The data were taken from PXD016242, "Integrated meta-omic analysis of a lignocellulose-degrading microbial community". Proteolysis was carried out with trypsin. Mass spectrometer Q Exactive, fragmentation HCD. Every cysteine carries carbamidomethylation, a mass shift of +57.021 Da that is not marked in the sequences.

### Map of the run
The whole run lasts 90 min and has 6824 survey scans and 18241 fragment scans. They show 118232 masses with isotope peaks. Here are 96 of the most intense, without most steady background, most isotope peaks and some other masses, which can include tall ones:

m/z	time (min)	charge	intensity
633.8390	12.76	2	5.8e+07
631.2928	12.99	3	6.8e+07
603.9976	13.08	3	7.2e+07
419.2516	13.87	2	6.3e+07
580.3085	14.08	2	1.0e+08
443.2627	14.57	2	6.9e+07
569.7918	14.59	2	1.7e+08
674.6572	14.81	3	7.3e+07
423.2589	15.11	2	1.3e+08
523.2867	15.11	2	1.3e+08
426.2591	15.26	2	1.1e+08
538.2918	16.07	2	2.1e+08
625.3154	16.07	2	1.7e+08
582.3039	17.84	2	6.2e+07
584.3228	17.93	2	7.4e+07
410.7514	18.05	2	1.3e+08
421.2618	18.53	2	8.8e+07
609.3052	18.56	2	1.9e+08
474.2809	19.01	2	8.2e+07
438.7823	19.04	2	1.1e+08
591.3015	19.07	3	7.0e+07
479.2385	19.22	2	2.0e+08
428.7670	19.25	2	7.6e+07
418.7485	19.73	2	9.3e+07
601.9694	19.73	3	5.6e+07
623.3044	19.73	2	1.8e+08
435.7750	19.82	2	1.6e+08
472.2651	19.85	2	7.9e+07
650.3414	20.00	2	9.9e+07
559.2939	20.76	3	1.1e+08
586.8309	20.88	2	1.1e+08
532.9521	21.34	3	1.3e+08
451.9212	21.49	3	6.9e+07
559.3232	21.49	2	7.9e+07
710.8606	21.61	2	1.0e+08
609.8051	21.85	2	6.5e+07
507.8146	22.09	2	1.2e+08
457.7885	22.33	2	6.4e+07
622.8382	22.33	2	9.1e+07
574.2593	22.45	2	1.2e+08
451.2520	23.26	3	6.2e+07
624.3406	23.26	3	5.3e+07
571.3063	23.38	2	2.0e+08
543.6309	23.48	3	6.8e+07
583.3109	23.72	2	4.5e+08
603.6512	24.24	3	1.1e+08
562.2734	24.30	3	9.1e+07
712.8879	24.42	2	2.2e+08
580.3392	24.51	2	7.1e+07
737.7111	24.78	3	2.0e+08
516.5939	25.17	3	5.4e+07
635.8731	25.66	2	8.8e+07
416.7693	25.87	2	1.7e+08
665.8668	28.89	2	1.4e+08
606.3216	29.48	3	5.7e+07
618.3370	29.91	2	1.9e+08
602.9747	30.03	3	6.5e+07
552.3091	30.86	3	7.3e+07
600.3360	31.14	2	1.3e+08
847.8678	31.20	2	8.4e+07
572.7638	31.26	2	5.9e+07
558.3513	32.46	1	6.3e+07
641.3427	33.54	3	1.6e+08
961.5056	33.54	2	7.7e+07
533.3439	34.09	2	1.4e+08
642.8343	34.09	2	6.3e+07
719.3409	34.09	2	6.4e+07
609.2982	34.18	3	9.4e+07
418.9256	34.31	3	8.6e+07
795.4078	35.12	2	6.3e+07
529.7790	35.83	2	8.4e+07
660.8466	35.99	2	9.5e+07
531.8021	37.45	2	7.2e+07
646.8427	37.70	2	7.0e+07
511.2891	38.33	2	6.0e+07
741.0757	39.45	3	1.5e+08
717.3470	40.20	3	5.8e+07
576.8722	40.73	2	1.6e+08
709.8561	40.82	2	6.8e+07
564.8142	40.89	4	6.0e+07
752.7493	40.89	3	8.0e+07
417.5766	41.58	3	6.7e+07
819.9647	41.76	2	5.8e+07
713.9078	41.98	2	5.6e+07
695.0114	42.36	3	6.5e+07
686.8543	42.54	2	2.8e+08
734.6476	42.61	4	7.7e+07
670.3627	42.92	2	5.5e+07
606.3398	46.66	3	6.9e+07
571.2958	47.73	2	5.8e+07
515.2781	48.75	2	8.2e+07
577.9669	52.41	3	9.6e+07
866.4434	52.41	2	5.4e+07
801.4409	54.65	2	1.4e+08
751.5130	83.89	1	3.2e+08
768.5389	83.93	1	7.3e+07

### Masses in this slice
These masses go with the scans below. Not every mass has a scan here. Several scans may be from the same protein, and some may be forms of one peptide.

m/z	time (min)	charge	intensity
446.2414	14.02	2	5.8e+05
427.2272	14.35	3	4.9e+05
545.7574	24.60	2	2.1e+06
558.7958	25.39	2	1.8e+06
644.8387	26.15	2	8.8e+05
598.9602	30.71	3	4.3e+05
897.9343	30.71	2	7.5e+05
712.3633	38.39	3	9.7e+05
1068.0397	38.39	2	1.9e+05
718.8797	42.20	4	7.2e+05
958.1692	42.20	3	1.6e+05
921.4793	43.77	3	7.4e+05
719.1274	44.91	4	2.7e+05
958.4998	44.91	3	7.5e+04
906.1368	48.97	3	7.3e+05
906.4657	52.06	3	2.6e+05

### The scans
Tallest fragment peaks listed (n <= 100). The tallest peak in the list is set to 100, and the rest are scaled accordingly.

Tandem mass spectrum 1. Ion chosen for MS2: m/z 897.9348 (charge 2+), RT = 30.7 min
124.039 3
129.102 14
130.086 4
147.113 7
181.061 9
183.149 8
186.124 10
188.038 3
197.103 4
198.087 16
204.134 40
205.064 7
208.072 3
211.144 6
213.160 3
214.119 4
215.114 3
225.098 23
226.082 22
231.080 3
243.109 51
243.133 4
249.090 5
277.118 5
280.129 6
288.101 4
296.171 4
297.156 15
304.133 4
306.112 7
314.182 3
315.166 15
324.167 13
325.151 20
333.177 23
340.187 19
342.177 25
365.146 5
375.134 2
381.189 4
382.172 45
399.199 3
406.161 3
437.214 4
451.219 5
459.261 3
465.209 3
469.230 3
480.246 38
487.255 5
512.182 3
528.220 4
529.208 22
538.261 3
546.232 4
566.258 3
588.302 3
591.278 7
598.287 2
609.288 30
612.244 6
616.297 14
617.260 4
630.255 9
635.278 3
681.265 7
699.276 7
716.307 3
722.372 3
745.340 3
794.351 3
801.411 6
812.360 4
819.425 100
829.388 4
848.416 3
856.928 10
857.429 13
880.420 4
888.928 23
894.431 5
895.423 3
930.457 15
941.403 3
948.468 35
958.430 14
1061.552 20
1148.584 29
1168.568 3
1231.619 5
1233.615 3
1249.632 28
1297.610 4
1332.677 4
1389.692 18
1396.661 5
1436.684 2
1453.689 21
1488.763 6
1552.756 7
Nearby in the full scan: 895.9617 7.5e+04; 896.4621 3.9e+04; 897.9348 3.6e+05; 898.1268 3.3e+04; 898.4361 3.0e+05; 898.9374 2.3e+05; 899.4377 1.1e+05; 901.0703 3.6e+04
Top hit: QNVGM[Oxidation]TSIEPIEFEGK
Confidence in the match: near certain, 99%
Lower-ranked matches: nothing close
Peak assignments:
- 129.102: y(1)-H2O
- 130.086: y(1)-NH3
- 147.113: y(1)
- 183.149: internal PI-CO
- 186.124: y(2)-H2O
- 204.134: y(2)
- 205.064: internal GM[Oxidation]
- 211.144: internal PI
- 214.119: internal NV
- 215.114: a(2)
- 225.098: b(2)-H2O
- 226.082: b(2)-NH3
- 231.080: internal M[Oxidation]T-H2O
- 243.109: b(2)
- 243.133: internal IE
- 249.090: internal M[Oxidation]T
- 277.118: internal EF
- 288.101: internal GM[Oxidation]T-H2O
- 304.133: internal VGM[Oxidation]
- 306.112: internal GM[Oxidation]T
- 314.182: a(3)
- 315.166: y(3)-H2O
- 324.167: b(3)-H2O
- 325.151: b(3)-NH3
- 333.177: y(3)
- 340.187: internal IEP
- 342.177: b(3)
- 381.189: b(4)-H2O
- 382.172: b(4)-NH3
- 399.199: b(4)
- 406.161: internal EFE
- 469.230: internal EPIE
- 480.246: y(4)
- 487.255: internal PIEF
- 528.220: b(5)-H2O
- 529.208: b(5)-NH3
- 546.232: b(5)
- 591.278: y(5)-H2O
- 609.288: y(5)
- 616.297: internal PIEFE
- 630.255: b(6)-NH3
- 716.307: b(7)-H2O
- 722.372: y(6)
- 801.411: y(7)-H2O
- 819.425: y(7)
- 829.388: b(8)-H2O
- 888.928: precursor-H2O++
- 930.457: y(8)-H2O
- 948.468: y(8)
- 958.430: b(9)-H2O
- 1061.552: y(9)
- 1148.584: y(10)
- 1168.568: b(11)-H2O
- 1231.619: y(11)-H2O
- 1249.632: y(11)
- 1297.610: b(12)-H2O
- 1332.677: y(12)-CH4SO
- 1389.692: y(13)-CH4SO
- 1396.661: y(12)
- 1453.689: y(13)
- 1488.763: y(14)-CH4SO
- 1552.756: y(14)

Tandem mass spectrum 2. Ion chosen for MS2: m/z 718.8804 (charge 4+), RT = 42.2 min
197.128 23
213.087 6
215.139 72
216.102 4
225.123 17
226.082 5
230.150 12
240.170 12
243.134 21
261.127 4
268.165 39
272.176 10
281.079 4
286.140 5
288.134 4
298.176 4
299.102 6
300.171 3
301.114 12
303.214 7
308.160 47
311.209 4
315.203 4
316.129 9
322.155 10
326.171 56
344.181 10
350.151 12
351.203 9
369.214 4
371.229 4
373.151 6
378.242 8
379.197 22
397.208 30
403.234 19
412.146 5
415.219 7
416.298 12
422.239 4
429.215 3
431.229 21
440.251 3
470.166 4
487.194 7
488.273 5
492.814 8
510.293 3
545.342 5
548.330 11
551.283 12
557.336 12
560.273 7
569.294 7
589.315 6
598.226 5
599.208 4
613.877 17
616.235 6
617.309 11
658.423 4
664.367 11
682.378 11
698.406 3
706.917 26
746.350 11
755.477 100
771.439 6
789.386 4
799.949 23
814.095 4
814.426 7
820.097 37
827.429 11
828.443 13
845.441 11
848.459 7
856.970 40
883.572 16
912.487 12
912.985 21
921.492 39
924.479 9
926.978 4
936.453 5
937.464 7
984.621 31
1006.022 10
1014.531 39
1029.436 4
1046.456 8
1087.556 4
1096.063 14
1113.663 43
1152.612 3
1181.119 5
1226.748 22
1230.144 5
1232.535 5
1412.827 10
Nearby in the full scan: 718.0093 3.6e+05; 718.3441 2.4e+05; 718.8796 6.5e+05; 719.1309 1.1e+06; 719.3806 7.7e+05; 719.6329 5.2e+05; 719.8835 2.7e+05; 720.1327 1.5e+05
Top hit: EITAPGLYWENGEWIETKPLEIKR
Confidence in the match: near certain, 99%
Lower-ranked matches: nothing close
Peak assignments:
- 215.139: a(2)
- 225.123: b(2)-H2O
- 230.150: internal TK
- 243.134: b(2)
- 268.165: internal PGL
- 272.176: internal WI-CO
- 288.134: internal WE-CO
- 300.171: internal WI
- 301.114: internal ENG
- 303.214: y(2)
- 316.129: internal WE
- 322.155: internal YW-CO
- 326.171: b(3)-H2O
- 344.181: b(3)
- 350.151: internal YW
- 371.229: internal EIK
- 373.151: internal GEW
- 378.242: y(6)++
- 397.208: b(4)-H2O
- 415.219: b(4)
- 416.298: y(3)
- 429.215: internal EWI
- 431.229: internal PGLY
- 487.194: internal WENG
- 492.814: y(8)++
- 545.342: y(4)
- 548.330: y(9)-H2O++
- 551.283: b(6)-H2O
- 557.336: y(9)++
- 569.294: b(6)
- 613.877: y(10)++
- 617.309: internal PGLYW
- 658.423: y(5)
- 664.367: b(7)-H2O
- 682.378: b(7)
- 698.406: y(11)-NH3++
- 706.917: y(11)++
- 746.350: internal PGLYWE
- 755.477: y(6)
- 771.439: y(12)++
- 799.949: y(13)++
- 820.097: y(20)+++
- 827.429: b(8)-H2O
- 845.441: b(8)
- 848.459: y(14)-NH3++
- 856.970: y(14)++
- 883.572: y(7)
- 912.487: y(15)-H2O++
- 912.985: y(15)-NH3++
- 921.492: y(15)++
- 984.621: y(8)
- 1006.022: y(16)-NH3++
- 1014.531: y(16)++
- 1087.556: y(17)-NH3++
- 1096.063: y(17)++
- 1113.663: y(9)
- 1152.612: y(18)++
- 1181.119: y(19)++
- 1226.748: y(10)
- 1412.827: y(11)

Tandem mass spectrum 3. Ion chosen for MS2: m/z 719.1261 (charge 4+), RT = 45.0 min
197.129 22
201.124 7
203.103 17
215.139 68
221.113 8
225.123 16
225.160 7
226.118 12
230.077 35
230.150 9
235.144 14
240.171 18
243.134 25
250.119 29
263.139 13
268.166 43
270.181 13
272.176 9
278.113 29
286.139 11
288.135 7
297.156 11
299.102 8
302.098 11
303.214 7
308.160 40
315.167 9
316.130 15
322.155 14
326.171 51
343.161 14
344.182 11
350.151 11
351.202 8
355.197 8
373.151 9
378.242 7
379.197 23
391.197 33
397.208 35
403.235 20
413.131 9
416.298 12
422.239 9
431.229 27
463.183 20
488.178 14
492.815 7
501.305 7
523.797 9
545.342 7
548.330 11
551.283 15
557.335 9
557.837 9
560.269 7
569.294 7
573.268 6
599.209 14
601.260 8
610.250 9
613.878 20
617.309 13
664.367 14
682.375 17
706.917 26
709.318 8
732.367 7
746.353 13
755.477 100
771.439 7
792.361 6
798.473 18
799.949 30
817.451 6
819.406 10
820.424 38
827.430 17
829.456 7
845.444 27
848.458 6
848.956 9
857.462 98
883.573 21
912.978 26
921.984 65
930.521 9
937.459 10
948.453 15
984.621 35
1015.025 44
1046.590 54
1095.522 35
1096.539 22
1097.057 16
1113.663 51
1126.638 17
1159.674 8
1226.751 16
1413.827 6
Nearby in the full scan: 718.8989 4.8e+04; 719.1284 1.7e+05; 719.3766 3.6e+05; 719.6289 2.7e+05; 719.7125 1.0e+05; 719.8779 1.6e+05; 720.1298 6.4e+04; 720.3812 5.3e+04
Relative to scan 2, this peptide measures about 0.98 Da heavier. Recurring here: scan 2's y(8)++, y(9), y(9)++, y(10), y(10)++, y(11)++, y(12)++ and y(13)++. Moved by the same mass, divided by the ion's charge: scan 2's y(14)++ to 857.462, y(15)++ to 921.984, y(16)++ to 1015.025, y(20)+++ to 820.424.
Top hit: EITAPGLYWEN[Deamidated]GEWIETKPLEIKR
Confidence in the match: near certain, 99%
Lower-ranked matches: nothing close
Peak assignments:
- 215.139: a(2)
- 225.123: b(2)-H2O
- 226.118: internal APG
- 230.150: internal TK
- 243.134: b(2)
- 268.166: internal PGL
- 288.135: internal WE-CO
- 302.098: internal EN[Deamidated]G
- 303.214: y(2)
- 316.130: internal WE
- 322.155: internal YW-CO
- 326.171: b(3)-H2O
- 344.182: b(3)
- 350.151: internal YW
- 373.151: internal GEW
- 378.242: y(6)++
- 397.208: b(4)-H2O
- 416.298: y(3)
- 431.229: internal PGLY
- 488.178: internal WEN[Deamidated]G
- 492.815: y(8)++
- 545.342: y(4)
- 548.330: y(9)-H2O++
- 551.283: b(6)-H2O
- 557.335: y(9)++
- 557.837: y(9)++ 13C
- 569.294: b(6)
- 613.878: y(10)++
- 617.309: internal PGLYW
- 664.367: b(7)-H2O
- 682.375: b(7)
- 706.917: y(11)++
- 746.353: internal PGLYWE
- 755.477: y(6)
- 771.439: y(12)++
- 799.949: y(13)++
- 817.451: a(8)
- 820.424: y(20)+++
- 827.430: b(8)-H2O
- 845.444: b(8)
- 848.458: y(14)-H2O++
- 848.956: y(14)-NH3++
- 857.462: y(14)++
- 883.573: y(7)
- 912.978: y(15)-H2O++
- 921.984: y(15)++
- 984.621: y(8)
- 1015.025: y(16)++
- 1113.663: y(9)
- 1226.751: y(10)

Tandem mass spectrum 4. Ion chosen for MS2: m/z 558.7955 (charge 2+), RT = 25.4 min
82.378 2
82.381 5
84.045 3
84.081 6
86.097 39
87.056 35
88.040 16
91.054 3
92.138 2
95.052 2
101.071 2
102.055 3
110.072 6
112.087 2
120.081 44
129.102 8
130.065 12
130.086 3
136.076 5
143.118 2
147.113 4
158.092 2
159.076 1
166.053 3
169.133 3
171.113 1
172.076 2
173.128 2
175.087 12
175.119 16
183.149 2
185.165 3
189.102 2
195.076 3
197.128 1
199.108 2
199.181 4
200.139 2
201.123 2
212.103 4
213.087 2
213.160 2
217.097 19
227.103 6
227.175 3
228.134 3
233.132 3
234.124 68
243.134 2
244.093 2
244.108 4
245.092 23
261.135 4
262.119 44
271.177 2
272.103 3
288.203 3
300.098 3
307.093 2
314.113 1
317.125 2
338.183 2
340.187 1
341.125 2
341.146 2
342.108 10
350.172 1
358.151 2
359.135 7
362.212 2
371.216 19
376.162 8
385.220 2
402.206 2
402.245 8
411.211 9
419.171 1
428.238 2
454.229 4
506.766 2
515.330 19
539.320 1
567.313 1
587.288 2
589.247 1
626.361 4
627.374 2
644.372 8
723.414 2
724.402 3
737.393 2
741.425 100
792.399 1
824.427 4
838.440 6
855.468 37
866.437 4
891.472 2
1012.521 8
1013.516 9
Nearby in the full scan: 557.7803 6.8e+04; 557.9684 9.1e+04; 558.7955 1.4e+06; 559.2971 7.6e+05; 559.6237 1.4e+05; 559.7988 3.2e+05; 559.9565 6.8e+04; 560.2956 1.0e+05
Top hit: NFNPEINIR
Confidence in the match: near certain, 99%
Lower-ranked matches: nothing close
Peak assignments:
- 84.045: imm. E-H2O
- 86.097: imm. L/I
- 87.056: a(1)
- 102.055: imm. E
- 112.087: imm. R-NH3
- 120.081: imm. F
- 158.092: y(1)-NH3
- 175.119: y(1)
- 199.108: internal PE-CO
- 200.139: internal IN-CO
- 212.103: internal NP
- 227.103: internal PE
- 228.134: internal IN
- 234.124: a(2)
- 243.134: internal EI
- 244.108: b(2)-H2O
- 245.092: b(2)-NH3
- 262.119: b(2)
- 271.177: y(2)-NH3
- 288.203: y(2)
- 340.187: internal PEI
- 341.146: internal NPE
- 358.151: b(3)-H2O
- 359.135: b(3)-NH3
- 362.212: y(6)-H2O++
- 371.216: y(6)++
- 376.162: b(3)
- 385.220: y(3)-NH3
- 402.245: y(3)
- 428.238: y(7)++
- 454.229: internal NPEI
- 515.330: y(4)
- 567.313: internal PEINI
- 626.361: y(5)-H2O
- 644.372: y(5)
- 723.414: y(6)-H2O
- 724.402: y(6)-NH3
- 741.425: y(6)
- 838.440: y(7)-NH3
- 855.468: y(7)

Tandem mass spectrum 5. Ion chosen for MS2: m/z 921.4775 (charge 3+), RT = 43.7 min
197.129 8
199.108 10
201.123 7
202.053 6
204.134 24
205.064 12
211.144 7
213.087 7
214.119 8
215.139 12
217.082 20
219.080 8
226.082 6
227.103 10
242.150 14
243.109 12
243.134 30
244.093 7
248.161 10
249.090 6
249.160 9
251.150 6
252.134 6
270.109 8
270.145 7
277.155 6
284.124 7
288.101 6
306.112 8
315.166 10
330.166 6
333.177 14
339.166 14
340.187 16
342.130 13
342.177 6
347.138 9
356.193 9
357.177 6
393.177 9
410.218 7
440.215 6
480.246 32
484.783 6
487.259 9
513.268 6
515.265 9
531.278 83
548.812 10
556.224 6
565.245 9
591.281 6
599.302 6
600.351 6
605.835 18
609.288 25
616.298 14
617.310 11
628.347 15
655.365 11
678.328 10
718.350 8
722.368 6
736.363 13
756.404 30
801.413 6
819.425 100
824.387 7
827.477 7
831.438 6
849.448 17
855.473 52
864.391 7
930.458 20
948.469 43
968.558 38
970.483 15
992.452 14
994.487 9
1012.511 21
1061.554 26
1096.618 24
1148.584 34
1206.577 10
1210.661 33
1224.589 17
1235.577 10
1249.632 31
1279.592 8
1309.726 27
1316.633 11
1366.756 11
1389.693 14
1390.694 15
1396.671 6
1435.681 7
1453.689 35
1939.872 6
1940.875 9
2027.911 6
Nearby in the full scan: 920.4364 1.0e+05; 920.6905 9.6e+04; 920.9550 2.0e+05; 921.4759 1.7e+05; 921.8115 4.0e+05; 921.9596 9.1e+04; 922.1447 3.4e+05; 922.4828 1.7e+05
Relative to scan 1, this peptide measures about 967.56 Da heavier. The peaks in common include that scan's y(6), y(7), y(8), y(9), y(10), y(11), y(12) and y(13). Shifted by that mass: scan 1's b(2) to 1210.661 (b(10) here), b(3) to 1309.726 (b(11) here), b(4) to 1366.756 (b(12) here).
Top hit: YLTHLQVLQNVGM[Oxidation]TSIEPIEFEGK
Confidence in the match: near certain, 99%
Lower-ranked matches: nothing close
Peak assignments:
- 197.129: internal LT-H2O
- 199.108: internal EP-CO
- 201.123: internal SI
- 204.134: y(2)
- 205.064: internal GM[Oxidation]
- 211.144: internal PI
- 214.119: internal NV
- 215.139: internal LT
- 227.103: internal EP
- 242.150: internal LQ
- 243.109: internal QN
- 243.134: internal IE
- 249.090: internal M[Oxidation]T
- 249.160: a(2)
- 251.150: internal HL
- 277.155: b(2)
- 288.101: internal GM[Oxidation]T-H2O
- 306.112: internal GM[Oxidation]T
- 315.166: y(3)-H2O
- 330.166: internal SIE
- 333.177: y(3)
- 340.187: internal IEP
- 342.177: internal QNV
- 356.193: internal LQN
- 410.218: y(7)++
- 480.246: y(4)
- 484.783: b(8)++
- 487.259: internal PIEF
- 515.265: b(4)
- 531.278: y(9)++
- 548.812: b(9)++
- 591.281: y(5)-H2O
- 600.351: a(5)
- 605.835: b(10)++
- 609.288: y(5)
- 616.298: internal PIEFE
- 628.347: b(5)
- 655.365: b(11)++
- 718.350: y(13)-H2O++
- 722.368: y(6)
- 756.404: b(6)
- 801.413: y(7)-H2O
- 819.425: y(7)
- 827.477: a(7)
- 855.473: b(7)
- 930.458: y(8)-H2O
- 948.469: y(8)
- 968.558: b(8)
- 1012.511: b(18)-NH3++
- 1061.554: y(9)
- 1096.618: b(9)
- 1148.584: y(10)
- 1210.661: b(10)
- 1249.632: y(11)
- 1309.726: b(11)
- 1366.756: b(12)
- 1389.693: y(13)-CH4SO
- 1390.694: y(13)-CH4SO 13C
- 1396.671: y(12)
- 1435.681: y(13)-H2O
- 1453.689: y(13)

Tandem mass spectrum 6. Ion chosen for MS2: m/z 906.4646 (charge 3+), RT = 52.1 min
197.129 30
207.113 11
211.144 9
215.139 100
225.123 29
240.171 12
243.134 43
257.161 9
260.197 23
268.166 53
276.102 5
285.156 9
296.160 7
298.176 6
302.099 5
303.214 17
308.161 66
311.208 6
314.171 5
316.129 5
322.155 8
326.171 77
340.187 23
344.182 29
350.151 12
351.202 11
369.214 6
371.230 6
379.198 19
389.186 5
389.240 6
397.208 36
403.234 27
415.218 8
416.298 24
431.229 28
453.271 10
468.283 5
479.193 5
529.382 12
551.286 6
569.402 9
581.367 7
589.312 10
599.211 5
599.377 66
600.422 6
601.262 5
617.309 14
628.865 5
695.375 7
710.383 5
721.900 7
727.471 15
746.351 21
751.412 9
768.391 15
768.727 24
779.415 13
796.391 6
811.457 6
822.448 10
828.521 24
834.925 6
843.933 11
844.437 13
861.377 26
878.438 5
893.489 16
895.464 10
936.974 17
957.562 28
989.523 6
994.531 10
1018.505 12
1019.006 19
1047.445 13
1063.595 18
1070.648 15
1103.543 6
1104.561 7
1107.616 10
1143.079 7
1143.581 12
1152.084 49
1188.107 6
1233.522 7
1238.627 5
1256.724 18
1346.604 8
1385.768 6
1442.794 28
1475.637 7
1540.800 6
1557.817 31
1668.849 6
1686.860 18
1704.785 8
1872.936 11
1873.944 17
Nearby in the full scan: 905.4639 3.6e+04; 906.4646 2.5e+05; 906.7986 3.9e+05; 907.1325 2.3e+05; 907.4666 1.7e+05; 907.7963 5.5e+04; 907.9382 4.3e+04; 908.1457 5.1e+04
Relative to scan 3, the neutral mass is about 156.10 Da lighter. Recurring here: scan 3's b(2) and b(3). Moved by the same mass: that scan's y(3) to 260.197 (y(2) here), y(4) to 389.240 (y(3) here), y(6) to 599.377 (y(5) here), y(7) to 727.471 (y(6) here), y(8) to 828.521 (y(7) here).
Top hit: EITAPGLYWEN[Deamidated]GEWIETKPLEIK
Confidence in the match: near certain, 99%
Lower-ranked matches: nothing close
Peak assignments:
- 211.144: internal PL
- 215.139: a(2)
- 225.123: b(2)-H2O
- 243.134: b(2)
- 260.197: y(2)
- 268.166: internal PGL
- 302.099: internal EN[Deamidated]G
- 316.129: internal WE
- 322.155: internal YW-CO
- 326.171: b(3)-H2O
- 340.187: internal PLE
- 344.182: b(3)
- 350.151: internal YW
- 371.230: y(3)-H2O
- 389.240: y(3)
- 397.208: b(4)-H2O
- 415.218: b(4)
- 431.229: internal PGLY
- 453.271: internal PLEI
- 468.283: internal KPLE
- 479.193: internal YWE
- 551.286: b(6)-H2O
- 581.367: y(5)-H2O
- 599.377: y(5)
- 617.309: internal PGLYW
- 628.865: y(10)++
- 721.900: y(12)++
- 727.471: y(6)
- 746.351: internal PGLYWE
- 779.415: y(13)++
- 828.521: y(7)
- 834.925: y(14)-H2O++
- 843.933: y(14)++
- 844.437: y(14)++ 13C
- 936.974: y(15)++
- 957.562: y(8)
- 1018.505: y(16)++
- 1019.006: y(16)++ 13C
- 1070.648: y(9)
- 1143.079: y(19)-H2O++
- 1143.581: y(19)-NH3++
- 1152.084: y(19)++
- 1256.724: y(10)
- 1385.768: y(11)
- 1442.794: y(12)
- 1540.800: y(13)-NH3
- 1557.817: y(13)
- 1668.849: y(14)-H2O
- 1686.860: y(14)
- 1872.936: y(15)
- 1873.944: y(15) 13C

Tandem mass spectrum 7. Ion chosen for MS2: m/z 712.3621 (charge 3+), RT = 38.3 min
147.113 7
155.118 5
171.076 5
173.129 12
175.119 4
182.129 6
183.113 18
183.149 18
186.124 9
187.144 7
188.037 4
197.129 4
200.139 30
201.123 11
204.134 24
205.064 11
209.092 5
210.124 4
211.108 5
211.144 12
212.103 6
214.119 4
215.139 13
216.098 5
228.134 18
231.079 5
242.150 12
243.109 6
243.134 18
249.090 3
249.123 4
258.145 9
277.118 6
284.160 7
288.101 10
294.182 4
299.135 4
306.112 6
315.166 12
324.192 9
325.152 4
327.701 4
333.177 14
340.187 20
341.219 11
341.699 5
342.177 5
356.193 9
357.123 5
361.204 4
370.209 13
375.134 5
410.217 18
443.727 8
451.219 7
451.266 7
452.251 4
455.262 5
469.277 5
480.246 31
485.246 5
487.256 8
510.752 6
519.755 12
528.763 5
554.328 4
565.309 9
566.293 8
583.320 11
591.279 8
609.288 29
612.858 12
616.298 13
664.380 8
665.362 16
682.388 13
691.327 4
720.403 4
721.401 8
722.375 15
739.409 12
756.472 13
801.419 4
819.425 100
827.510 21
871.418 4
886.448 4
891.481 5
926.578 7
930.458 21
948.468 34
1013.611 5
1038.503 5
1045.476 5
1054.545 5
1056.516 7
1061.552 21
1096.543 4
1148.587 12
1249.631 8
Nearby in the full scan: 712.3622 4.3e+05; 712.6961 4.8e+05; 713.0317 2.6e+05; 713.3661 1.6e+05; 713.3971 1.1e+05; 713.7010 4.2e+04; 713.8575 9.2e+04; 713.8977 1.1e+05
Against scan 1, this peptide measures about 340.21 Da heavier. Shared peaks include that scan's y(4), y(5), y(6), y(7), y(8), y(9), y(10) and y(11). Moved by the same mass: scan 1's b(2) to 583.320 (b(5) here), b(3) to 682.388 (b(6) here), b(4) to 739.409 (b(7) here), b(5) to 886.448 (b(8) here).
Top hit: QVLQNVGM[Oxidation]TSIEPIEFEGK
Confidence in the match: near certain, 99%
Lower-ranked matches: nothing close
Peak assignments:
- 147.113: y(1)
- 173.129: internal SI-CO
- 183.113: internal SI-H2O
- 183.149: internal PI-CO
- 186.124: y(2)-H2O
- 200.139: a(2)
- 201.123: internal SI
- 204.134: y(2)
- 205.064: internal GM[Oxidation]
- 210.124: b(2)-H2O
- 211.108: b(2)-NH3
- 211.144: internal PI
- 214.119: internal NV
- 215.139: internal IE-CO
- 228.134: b(2)
- 231.079: internal M[Oxidation]T-H2O
- 242.150: internal LQ
- 243.109: internal QN
- 243.134: internal IE
- 249.090: internal M[Oxidation]T
- 249.123: internal EF-CO
- 277.118: internal EF
- 288.101: internal GM[Oxidation]T-H2O
- 306.112: internal GM[Oxidation]T
- 315.166: y(3)-H2O
- 324.192: b(3)-NH3
- 333.177: y(3)
- 340.187: internal IEP
- 341.219: b(3)
- 342.177: internal QNV
- 356.193: internal LQN
- 410.217: y(7)++
- 451.266: b(4)-H2O
- 452.251: b(4)-NH3
- 455.262: internal VLQN
- 469.277: b(4)
- 480.246: y(4)
- 487.256: internal PIEF
- 565.309: b(5)-H2O
- 566.293: b(5)-NH3
- 583.320: b(5)
- 591.279: y(5)-H2O
- 609.288: y(5)
- 616.298: internal PIEFE
- 664.380: b(6)-H2O
- 665.362: b(6)-NH3
- 682.388: b(6)
- 721.401: b(7)-H2O
- 722.375: y(6)
- 739.409: b(7)
- 801.419: y(7)-H2O
- 819.425: y(7)
- 886.448: b(8)
- 930.458: y(8)-H2O
- 948.468: y(8)
- 1056.516: b(10)-H2O
- 1061.552: y(9)
- 1148.587: y(10)
- 1249.631: y(11)

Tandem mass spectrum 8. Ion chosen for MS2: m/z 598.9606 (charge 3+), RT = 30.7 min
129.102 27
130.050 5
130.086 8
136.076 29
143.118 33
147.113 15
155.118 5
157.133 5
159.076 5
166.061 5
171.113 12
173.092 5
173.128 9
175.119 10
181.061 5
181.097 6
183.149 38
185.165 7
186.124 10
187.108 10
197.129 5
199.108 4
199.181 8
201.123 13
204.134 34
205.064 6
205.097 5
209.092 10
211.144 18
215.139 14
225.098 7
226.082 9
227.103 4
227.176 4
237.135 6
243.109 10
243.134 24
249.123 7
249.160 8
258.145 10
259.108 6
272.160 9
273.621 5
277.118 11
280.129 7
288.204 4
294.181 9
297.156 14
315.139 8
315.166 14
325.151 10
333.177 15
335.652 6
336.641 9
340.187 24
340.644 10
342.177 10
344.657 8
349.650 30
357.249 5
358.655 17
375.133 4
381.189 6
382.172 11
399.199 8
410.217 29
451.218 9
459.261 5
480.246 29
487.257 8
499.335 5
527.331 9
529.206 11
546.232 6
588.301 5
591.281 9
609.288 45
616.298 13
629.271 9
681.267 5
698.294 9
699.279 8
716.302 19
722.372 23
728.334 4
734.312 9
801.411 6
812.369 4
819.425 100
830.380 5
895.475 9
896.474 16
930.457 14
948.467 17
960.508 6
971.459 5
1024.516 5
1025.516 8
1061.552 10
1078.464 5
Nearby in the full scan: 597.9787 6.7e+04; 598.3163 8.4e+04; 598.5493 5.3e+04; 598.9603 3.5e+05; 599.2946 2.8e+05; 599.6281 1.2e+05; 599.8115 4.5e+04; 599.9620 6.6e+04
The same neutral mass as scan 1, at another charge and at about the same time. Recurring here: that scan's y(2), y(3), y(4), y(5), y(6), y(7), y(8) and y(9).
Top hit: QNVGM[Oxidation]TSIEPIEFEGK
Confidence in the match: near certain, 99%
Lower-ranked matches: nothing close
Peak assignments:
- 129.102: y(1)-H2O
- 130.086: y(1)-NH3
- 147.113: y(1)
- 173.128: internal SI-CO
- 183.149: internal PI-CO
- 186.124: y(2)-H2O
- 187.108: y(2)-NH3
- 199.108: internal EP-CO
- 201.123: internal SI
- 204.134: y(2)
- 205.064: internal GM[Oxidation]
- 209.092: internal EP-H2O
- 211.144: internal PI
- 215.139: internal IE-CO
- 225.098: b(2)-H2O
- 226.082: b(2)-NH3
- 227.103: internal EP
- 243.109: b(2)
- 243.134: internal IE
- 249.123: internal EF-CO
- 259.108: internal EF-H2O
- 277.118: internal EF
- 315.166: y(3)-H2O
- 325.151: b(3)-NH3
- 333.177: y(3)
- 340.187: internal IEP
- 342.177: b(3)
- 381.189: b(4)-H2O
- 382.172: b(4)-NH3
- 399.199: b(4)
- 410.217: y(7)++
- 480.246: y(4)
- 487.257: internal PIEF
- 529.206: b(5)-NH3
- 546.232: b(5)
- 591.281: y(5)-H2O
- 609.288: y(5)
- 616.298: internal PIEFE
- 629.271: b(6)-H2O
- 716.302: b(7)-H2O
- 722.372: y(6)
- 734.312: b(7)
- 801.411: y(7)-H2O
- 819.425: y(7)
- 830.380: b(8)-NH3
- 930.457: y(8)-H2O
- 948.467: y(8)
- 1061.552: y(9)

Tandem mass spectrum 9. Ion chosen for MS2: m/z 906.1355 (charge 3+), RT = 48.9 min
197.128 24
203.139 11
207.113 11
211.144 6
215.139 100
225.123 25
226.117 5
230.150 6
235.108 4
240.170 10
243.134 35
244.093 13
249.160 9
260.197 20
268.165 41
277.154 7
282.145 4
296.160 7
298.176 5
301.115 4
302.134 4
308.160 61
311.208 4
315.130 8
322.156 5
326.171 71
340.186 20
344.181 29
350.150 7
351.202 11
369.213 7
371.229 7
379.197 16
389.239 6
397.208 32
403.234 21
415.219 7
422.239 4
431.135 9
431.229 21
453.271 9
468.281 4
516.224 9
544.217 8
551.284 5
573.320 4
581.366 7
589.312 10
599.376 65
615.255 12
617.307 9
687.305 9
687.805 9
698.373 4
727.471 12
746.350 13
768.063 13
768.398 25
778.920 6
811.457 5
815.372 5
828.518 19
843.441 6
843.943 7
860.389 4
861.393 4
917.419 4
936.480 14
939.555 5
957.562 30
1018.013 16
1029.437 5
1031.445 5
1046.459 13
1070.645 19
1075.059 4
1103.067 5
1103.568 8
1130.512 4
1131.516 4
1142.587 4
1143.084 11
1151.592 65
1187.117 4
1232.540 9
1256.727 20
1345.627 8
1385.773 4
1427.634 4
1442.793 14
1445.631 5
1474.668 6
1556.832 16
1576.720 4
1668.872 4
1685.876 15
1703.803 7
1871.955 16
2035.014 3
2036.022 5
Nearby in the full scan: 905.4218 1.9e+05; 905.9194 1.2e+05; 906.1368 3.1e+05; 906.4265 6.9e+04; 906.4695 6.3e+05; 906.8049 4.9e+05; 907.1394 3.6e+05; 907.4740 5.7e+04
Against scan 6, this peptide measures about 0.99 Da lighter. Recurring here: that scan's y(5), y(6), y(7), y(8), y(9), y(10), y(11) and y(12). Moved by the same mass, divided by the ion's charge: that scan's y(13) to 1556.832, y(13)++ to 778.920, y(14) to 1685.876, y(14)++ to 843.441, y(15) to 1871.955.
Top hit: EITAPGLYWENGEWIETKPLEIK
Confidence in the match: near certain, 99%
Lower-ranked matches: nothing close
Peak assignments:
- 211.144: internal PL
- 215.139: a(2)
- 225.123: b(2)-H2O
- 226.117: internal APG
- 230.150: internal TK
- 243.134: b(2)
- 244.093: internal EN
- 249.160: internal LY-CO
- 260.197: y(2)
- 268.165: internal PGL
- 277.154: internal LY
- 301.115: internal ENG
- 322.156: internal YW-CO
- 326.171: b(3)-H2O
- 340.186: internal PLE
- 344.181: b(3)
- 350.150: internal YW
- 371.229: y(3)-H2O
- 389.239: y(3)
- 397.208: b(4)-H2O
- 415.219: b(4)
- 431.229: internal PGLY
- 453.271: internal PLEI
- 468.281: internal KPLE
- 551.284: b(6)-H2O
- 581.366: y(5)-H2O
- 599.376: y(5)
- 617.307: internal PGLYW
- 727.471: y(6)
- 746.350: internal PGLYWE
- 778.920: y(13)++
- 828.518: y(7)
- 843.441: y(14)++
- 843.943: y(14)++ 13C
- 936.480: y(15)++
- 939.555: y(8)-H2O
- 957.562: y(8)
- 1018.013: y(16)++
- 1070.645: y(9)
- 1103.067: y(18)++
- 1103.568: y(18)++ 13C
- 1142.587: y(19)-H2O++
- 1143.084: y(19)-NH3++
- 1151.592: y(19)++
- 1187.117: y(20)++
- 1256.727: y(10)
- 1385.773: y(11)
- 1442.793: y(12)
- 1556.832: y(13)
- 1685.876: y(14)
- 1871.955: y(15)
- 2035.014: y(16)
- 2036.022: y(16) 13C

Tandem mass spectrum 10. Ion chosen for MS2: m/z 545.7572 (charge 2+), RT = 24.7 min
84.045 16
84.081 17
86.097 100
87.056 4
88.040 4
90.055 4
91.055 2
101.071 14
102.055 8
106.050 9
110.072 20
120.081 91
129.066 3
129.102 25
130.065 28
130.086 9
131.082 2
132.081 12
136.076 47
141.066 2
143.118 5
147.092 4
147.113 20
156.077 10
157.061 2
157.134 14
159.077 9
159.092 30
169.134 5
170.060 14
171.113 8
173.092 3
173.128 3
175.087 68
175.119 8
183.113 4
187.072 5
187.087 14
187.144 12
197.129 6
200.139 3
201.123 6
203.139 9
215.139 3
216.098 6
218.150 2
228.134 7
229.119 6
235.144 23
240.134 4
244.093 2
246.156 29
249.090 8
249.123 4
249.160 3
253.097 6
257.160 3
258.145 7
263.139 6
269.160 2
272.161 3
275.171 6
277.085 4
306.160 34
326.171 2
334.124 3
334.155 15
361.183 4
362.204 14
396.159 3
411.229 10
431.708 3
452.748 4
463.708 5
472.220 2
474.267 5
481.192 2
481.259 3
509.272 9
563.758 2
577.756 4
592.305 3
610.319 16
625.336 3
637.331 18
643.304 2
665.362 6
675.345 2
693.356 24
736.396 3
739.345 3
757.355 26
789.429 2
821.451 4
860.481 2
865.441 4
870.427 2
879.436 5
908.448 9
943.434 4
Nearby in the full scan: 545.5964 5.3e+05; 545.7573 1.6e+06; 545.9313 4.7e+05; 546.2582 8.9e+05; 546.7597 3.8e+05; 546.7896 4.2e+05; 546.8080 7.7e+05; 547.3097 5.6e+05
Top hit: FWM[Oxidation]TFSQK
Confidence in the match: near certain, 99%
Lower-ranked matches: nothing close
Peak assignments:
- 84.045: imm. Q-NH3
- 84.081: imm. K-NH3
- 101.071: imm. Q
- 120.081: imm. F
- 129.102: y(1)-H2O
- 130.086: y(1)-NH3
- 147.113: y(1)
- 159.092: imm. W
- 257.160: y(2)-H2O
- 258.145: y(2)-NH3
- 275.171: y(2)
- 306.160: a(2)
- 334.155: b(2)
- 362.204: y(3)
- 396.159: internal M[Oxidation]TF
- 463.708: y(7)-NH3++
- 472.220: y(7)++
- 481.192: b(3)
- 509.272: y(4)
- 592.305: y(5)-H2O
- 610.319: y(5)
- 693.356: y(6)-CH4SO
- 739.345: y(6)-H2O
- 757.355: y(6)
- 879.436: y(7)-CH4SO
- 943.434: y(7)

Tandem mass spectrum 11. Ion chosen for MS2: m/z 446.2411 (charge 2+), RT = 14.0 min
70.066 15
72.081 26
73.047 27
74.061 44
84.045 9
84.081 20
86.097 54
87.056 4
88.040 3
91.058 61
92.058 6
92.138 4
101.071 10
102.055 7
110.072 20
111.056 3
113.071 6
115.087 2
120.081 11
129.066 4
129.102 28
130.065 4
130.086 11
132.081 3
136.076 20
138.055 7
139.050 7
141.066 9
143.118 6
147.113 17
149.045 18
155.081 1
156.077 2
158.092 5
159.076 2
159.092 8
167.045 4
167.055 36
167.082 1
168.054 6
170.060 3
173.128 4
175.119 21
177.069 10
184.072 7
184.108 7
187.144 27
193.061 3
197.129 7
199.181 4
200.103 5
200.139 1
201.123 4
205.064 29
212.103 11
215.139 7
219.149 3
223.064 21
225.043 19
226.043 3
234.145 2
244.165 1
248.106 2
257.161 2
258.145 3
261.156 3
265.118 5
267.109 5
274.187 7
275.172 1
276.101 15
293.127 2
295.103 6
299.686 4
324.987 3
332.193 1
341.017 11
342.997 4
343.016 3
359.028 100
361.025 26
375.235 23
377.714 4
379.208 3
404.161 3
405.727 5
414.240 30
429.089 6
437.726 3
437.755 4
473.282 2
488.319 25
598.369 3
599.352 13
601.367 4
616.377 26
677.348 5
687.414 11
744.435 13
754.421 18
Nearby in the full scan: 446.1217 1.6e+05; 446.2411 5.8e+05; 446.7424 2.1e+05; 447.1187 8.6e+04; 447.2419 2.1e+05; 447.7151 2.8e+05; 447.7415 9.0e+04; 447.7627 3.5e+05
Top hit: M[Oxidation]GAQLTVR
Confidence in the match: near certain, 99%
Lower-ranked matches: nothing close
Peak assignments:
- 72.081: imm. V
- 74.061: imm. T
- 84.045: imm. Q-NH3
- 86.097: imm. L/I
- 101.071: imm. Q
- 141.066: b(2)-CH4SO
- 158.092: y(1)-NH3
- 175.119: y(1)
- 177.069: a(2)
- 205.064: b(2)
- 212.103: b(3)-CH4SO
- 248.106: a(3)
- 257.161: y(2)-NH3
- 274.187: y(2)
- 276.101: b(3)
- 299.686: y(5)-H2O++
- 375.235: y(3)
- 404.161: b(4)
- 414.240: precursor-CH4SO++
- 437.726: precursor-NH3++
- 488.319: y(4)
- 598.369: y(5)-H2O
- 599.352: y(5)-NH3
- 616.377: y(5)
- 687.414: y(6)
- 744.435: y(7)

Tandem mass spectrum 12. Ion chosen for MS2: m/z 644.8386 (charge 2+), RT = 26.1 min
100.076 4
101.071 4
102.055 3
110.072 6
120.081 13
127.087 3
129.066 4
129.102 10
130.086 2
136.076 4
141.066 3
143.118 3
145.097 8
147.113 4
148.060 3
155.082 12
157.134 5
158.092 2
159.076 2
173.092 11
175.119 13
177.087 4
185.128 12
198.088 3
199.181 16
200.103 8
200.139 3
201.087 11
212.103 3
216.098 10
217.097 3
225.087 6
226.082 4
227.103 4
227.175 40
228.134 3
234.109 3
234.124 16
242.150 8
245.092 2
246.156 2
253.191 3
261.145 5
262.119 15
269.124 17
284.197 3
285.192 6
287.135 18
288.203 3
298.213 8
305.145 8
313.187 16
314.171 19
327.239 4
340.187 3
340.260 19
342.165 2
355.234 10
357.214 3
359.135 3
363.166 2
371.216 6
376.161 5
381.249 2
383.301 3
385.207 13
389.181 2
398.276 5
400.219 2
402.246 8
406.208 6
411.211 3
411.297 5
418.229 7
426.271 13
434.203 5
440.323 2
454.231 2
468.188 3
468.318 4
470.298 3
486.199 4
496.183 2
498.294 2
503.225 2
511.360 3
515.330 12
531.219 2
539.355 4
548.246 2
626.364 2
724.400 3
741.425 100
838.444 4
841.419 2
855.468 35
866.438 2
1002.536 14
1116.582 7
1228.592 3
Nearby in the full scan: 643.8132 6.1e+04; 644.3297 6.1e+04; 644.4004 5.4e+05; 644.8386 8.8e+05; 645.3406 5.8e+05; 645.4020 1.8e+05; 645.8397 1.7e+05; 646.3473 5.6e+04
Compared with scan 4, the neutral mass is about 172.09 Da heavier. The peaks in common include that scan's y(1), y(2), y(3), y(4), y(6), y(6)++ and y(7). Moved by the same mass: that scan's b(2) to 434.203 (b(4) here), b(3) to 548.246 (b(5) here).
Top hit: ATNFNPEINIR
Confidence in the match: near certain, 99%
Lower-ranked matches: nothing close
Peak assignments:
- 102.055: imm. E
- 120.081: imm. F
- 145.097: a(2)
- 155.082: b(2)-H2O
- 158.092: y(1)-NH3
- 173.092: b(2)
- 175.119: y(1)
- 198.088: internal TN-H2O
- 200.139: internal IN-CO
- 212.103: internal NP
- 216.098: internal TN
- 227.103: internal PE
- 228.134: internal IN
- 234.124: internal NF-CO
- 262.119: internal NF
- 269.124: b(3)-H2O
- 287.135: b(3)
- 288.203: y(2)
- 340.187: internal PEI
- 363.166: internal TNF
- 371.216: y(6)++
- 376.161: internal NFN
- 402.246: y(3)
- 406.208: a(4)
- 434.203: b(4)
- 454.231: internal NPEI
- 515.330: y(4)
- 531.219: b(5)-NH3
- 548.246: b(5)
- 626.364: y(5)-H2O
- 724.400: y(6)-NH3
- 741.425: y(6)
- 838.444: y(7)-NH3
- 855.468: y(7)
- 1002.536: y(8)
- 1116.582: y(9)

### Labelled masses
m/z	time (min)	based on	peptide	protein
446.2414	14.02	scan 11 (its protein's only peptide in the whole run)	M[Oxidation]GAQLTVR	Membrane protease subunit, stomatin/prohibitin family, contains C-terminal Zn-ribbon domain (A3DG98) (rests on one peptide)
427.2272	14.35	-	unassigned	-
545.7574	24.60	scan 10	FWM[Oxidation]TFSQK	Saccharopine dehydrogenase (L7VPQ1)
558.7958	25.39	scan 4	NFNPEINIR	Saccharopine dehydrogenase (L7VPQ1)
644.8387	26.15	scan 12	ATNFNPEINIR	Saccharopine dehydrogenase (L7VPQ1)
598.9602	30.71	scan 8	QNVGM[Oxidation]TSIEPIEFEGK	Saccharopine dehydrogenase (L7VPQ1)
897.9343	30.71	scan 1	QNVGM[Oxidation]TSIEPIEFEGK	Saccharopine dehydrogenase (L7VPQ1)
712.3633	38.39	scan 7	QVLQNVGM[Oxidation]TSIEPIEFEGK	Saccharopine dehydrogenase (L7VPQ1)
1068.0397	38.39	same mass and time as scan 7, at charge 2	QVLQNVGM[Oxidation]TSIEPIEFEGK	Saccharopine dehydrogenase (L7VPQ1)
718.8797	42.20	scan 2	EITAPGLYWENGEWIETKPLEIKR	Saccharopine dehydrogenase (L7VPQ1)
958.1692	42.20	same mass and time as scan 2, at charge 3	EITAPGLYWENGEWIETKPLEIKR	Saccharopine dehydrogenase (L7VPQ1)
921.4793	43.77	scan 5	YLTHLQVLQNVGM[Oxidation]TSIEPIEFEGK	Saccharopine dehydrogenase (L7VPQ1)
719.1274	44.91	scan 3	EITAPGLYWEN[Deamidated]GEWIETKPLEIKR	Saccharopine dehydrogenase (L7VPQ1)
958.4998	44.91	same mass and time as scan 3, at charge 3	EITAPGLYWEN[Deamidated]GEWIETKPLEIKR	Saccharopine dehydrogenase (L7VPQ1)
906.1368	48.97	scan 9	EITAPGLYWENGEWIETKPLEIK	Saccharopine dehydrogenase (L7VPQ1)
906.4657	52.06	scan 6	EITAPGLYWEN[Deamidated]GEWIETKPLEIK	Saccharopine dehydrogenase (L7VPQ1)

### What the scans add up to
- Scans 1, 2, 3, 4, 5, 6, 7, 8, 9, 10 and 12: 8 peptides of Saccharopine dehydrogenase (Cst_c17970, L7VPQ1, Thermoclostridium stercorarium). These scans cover residues 179-213 and 248-279 of its 399 residues.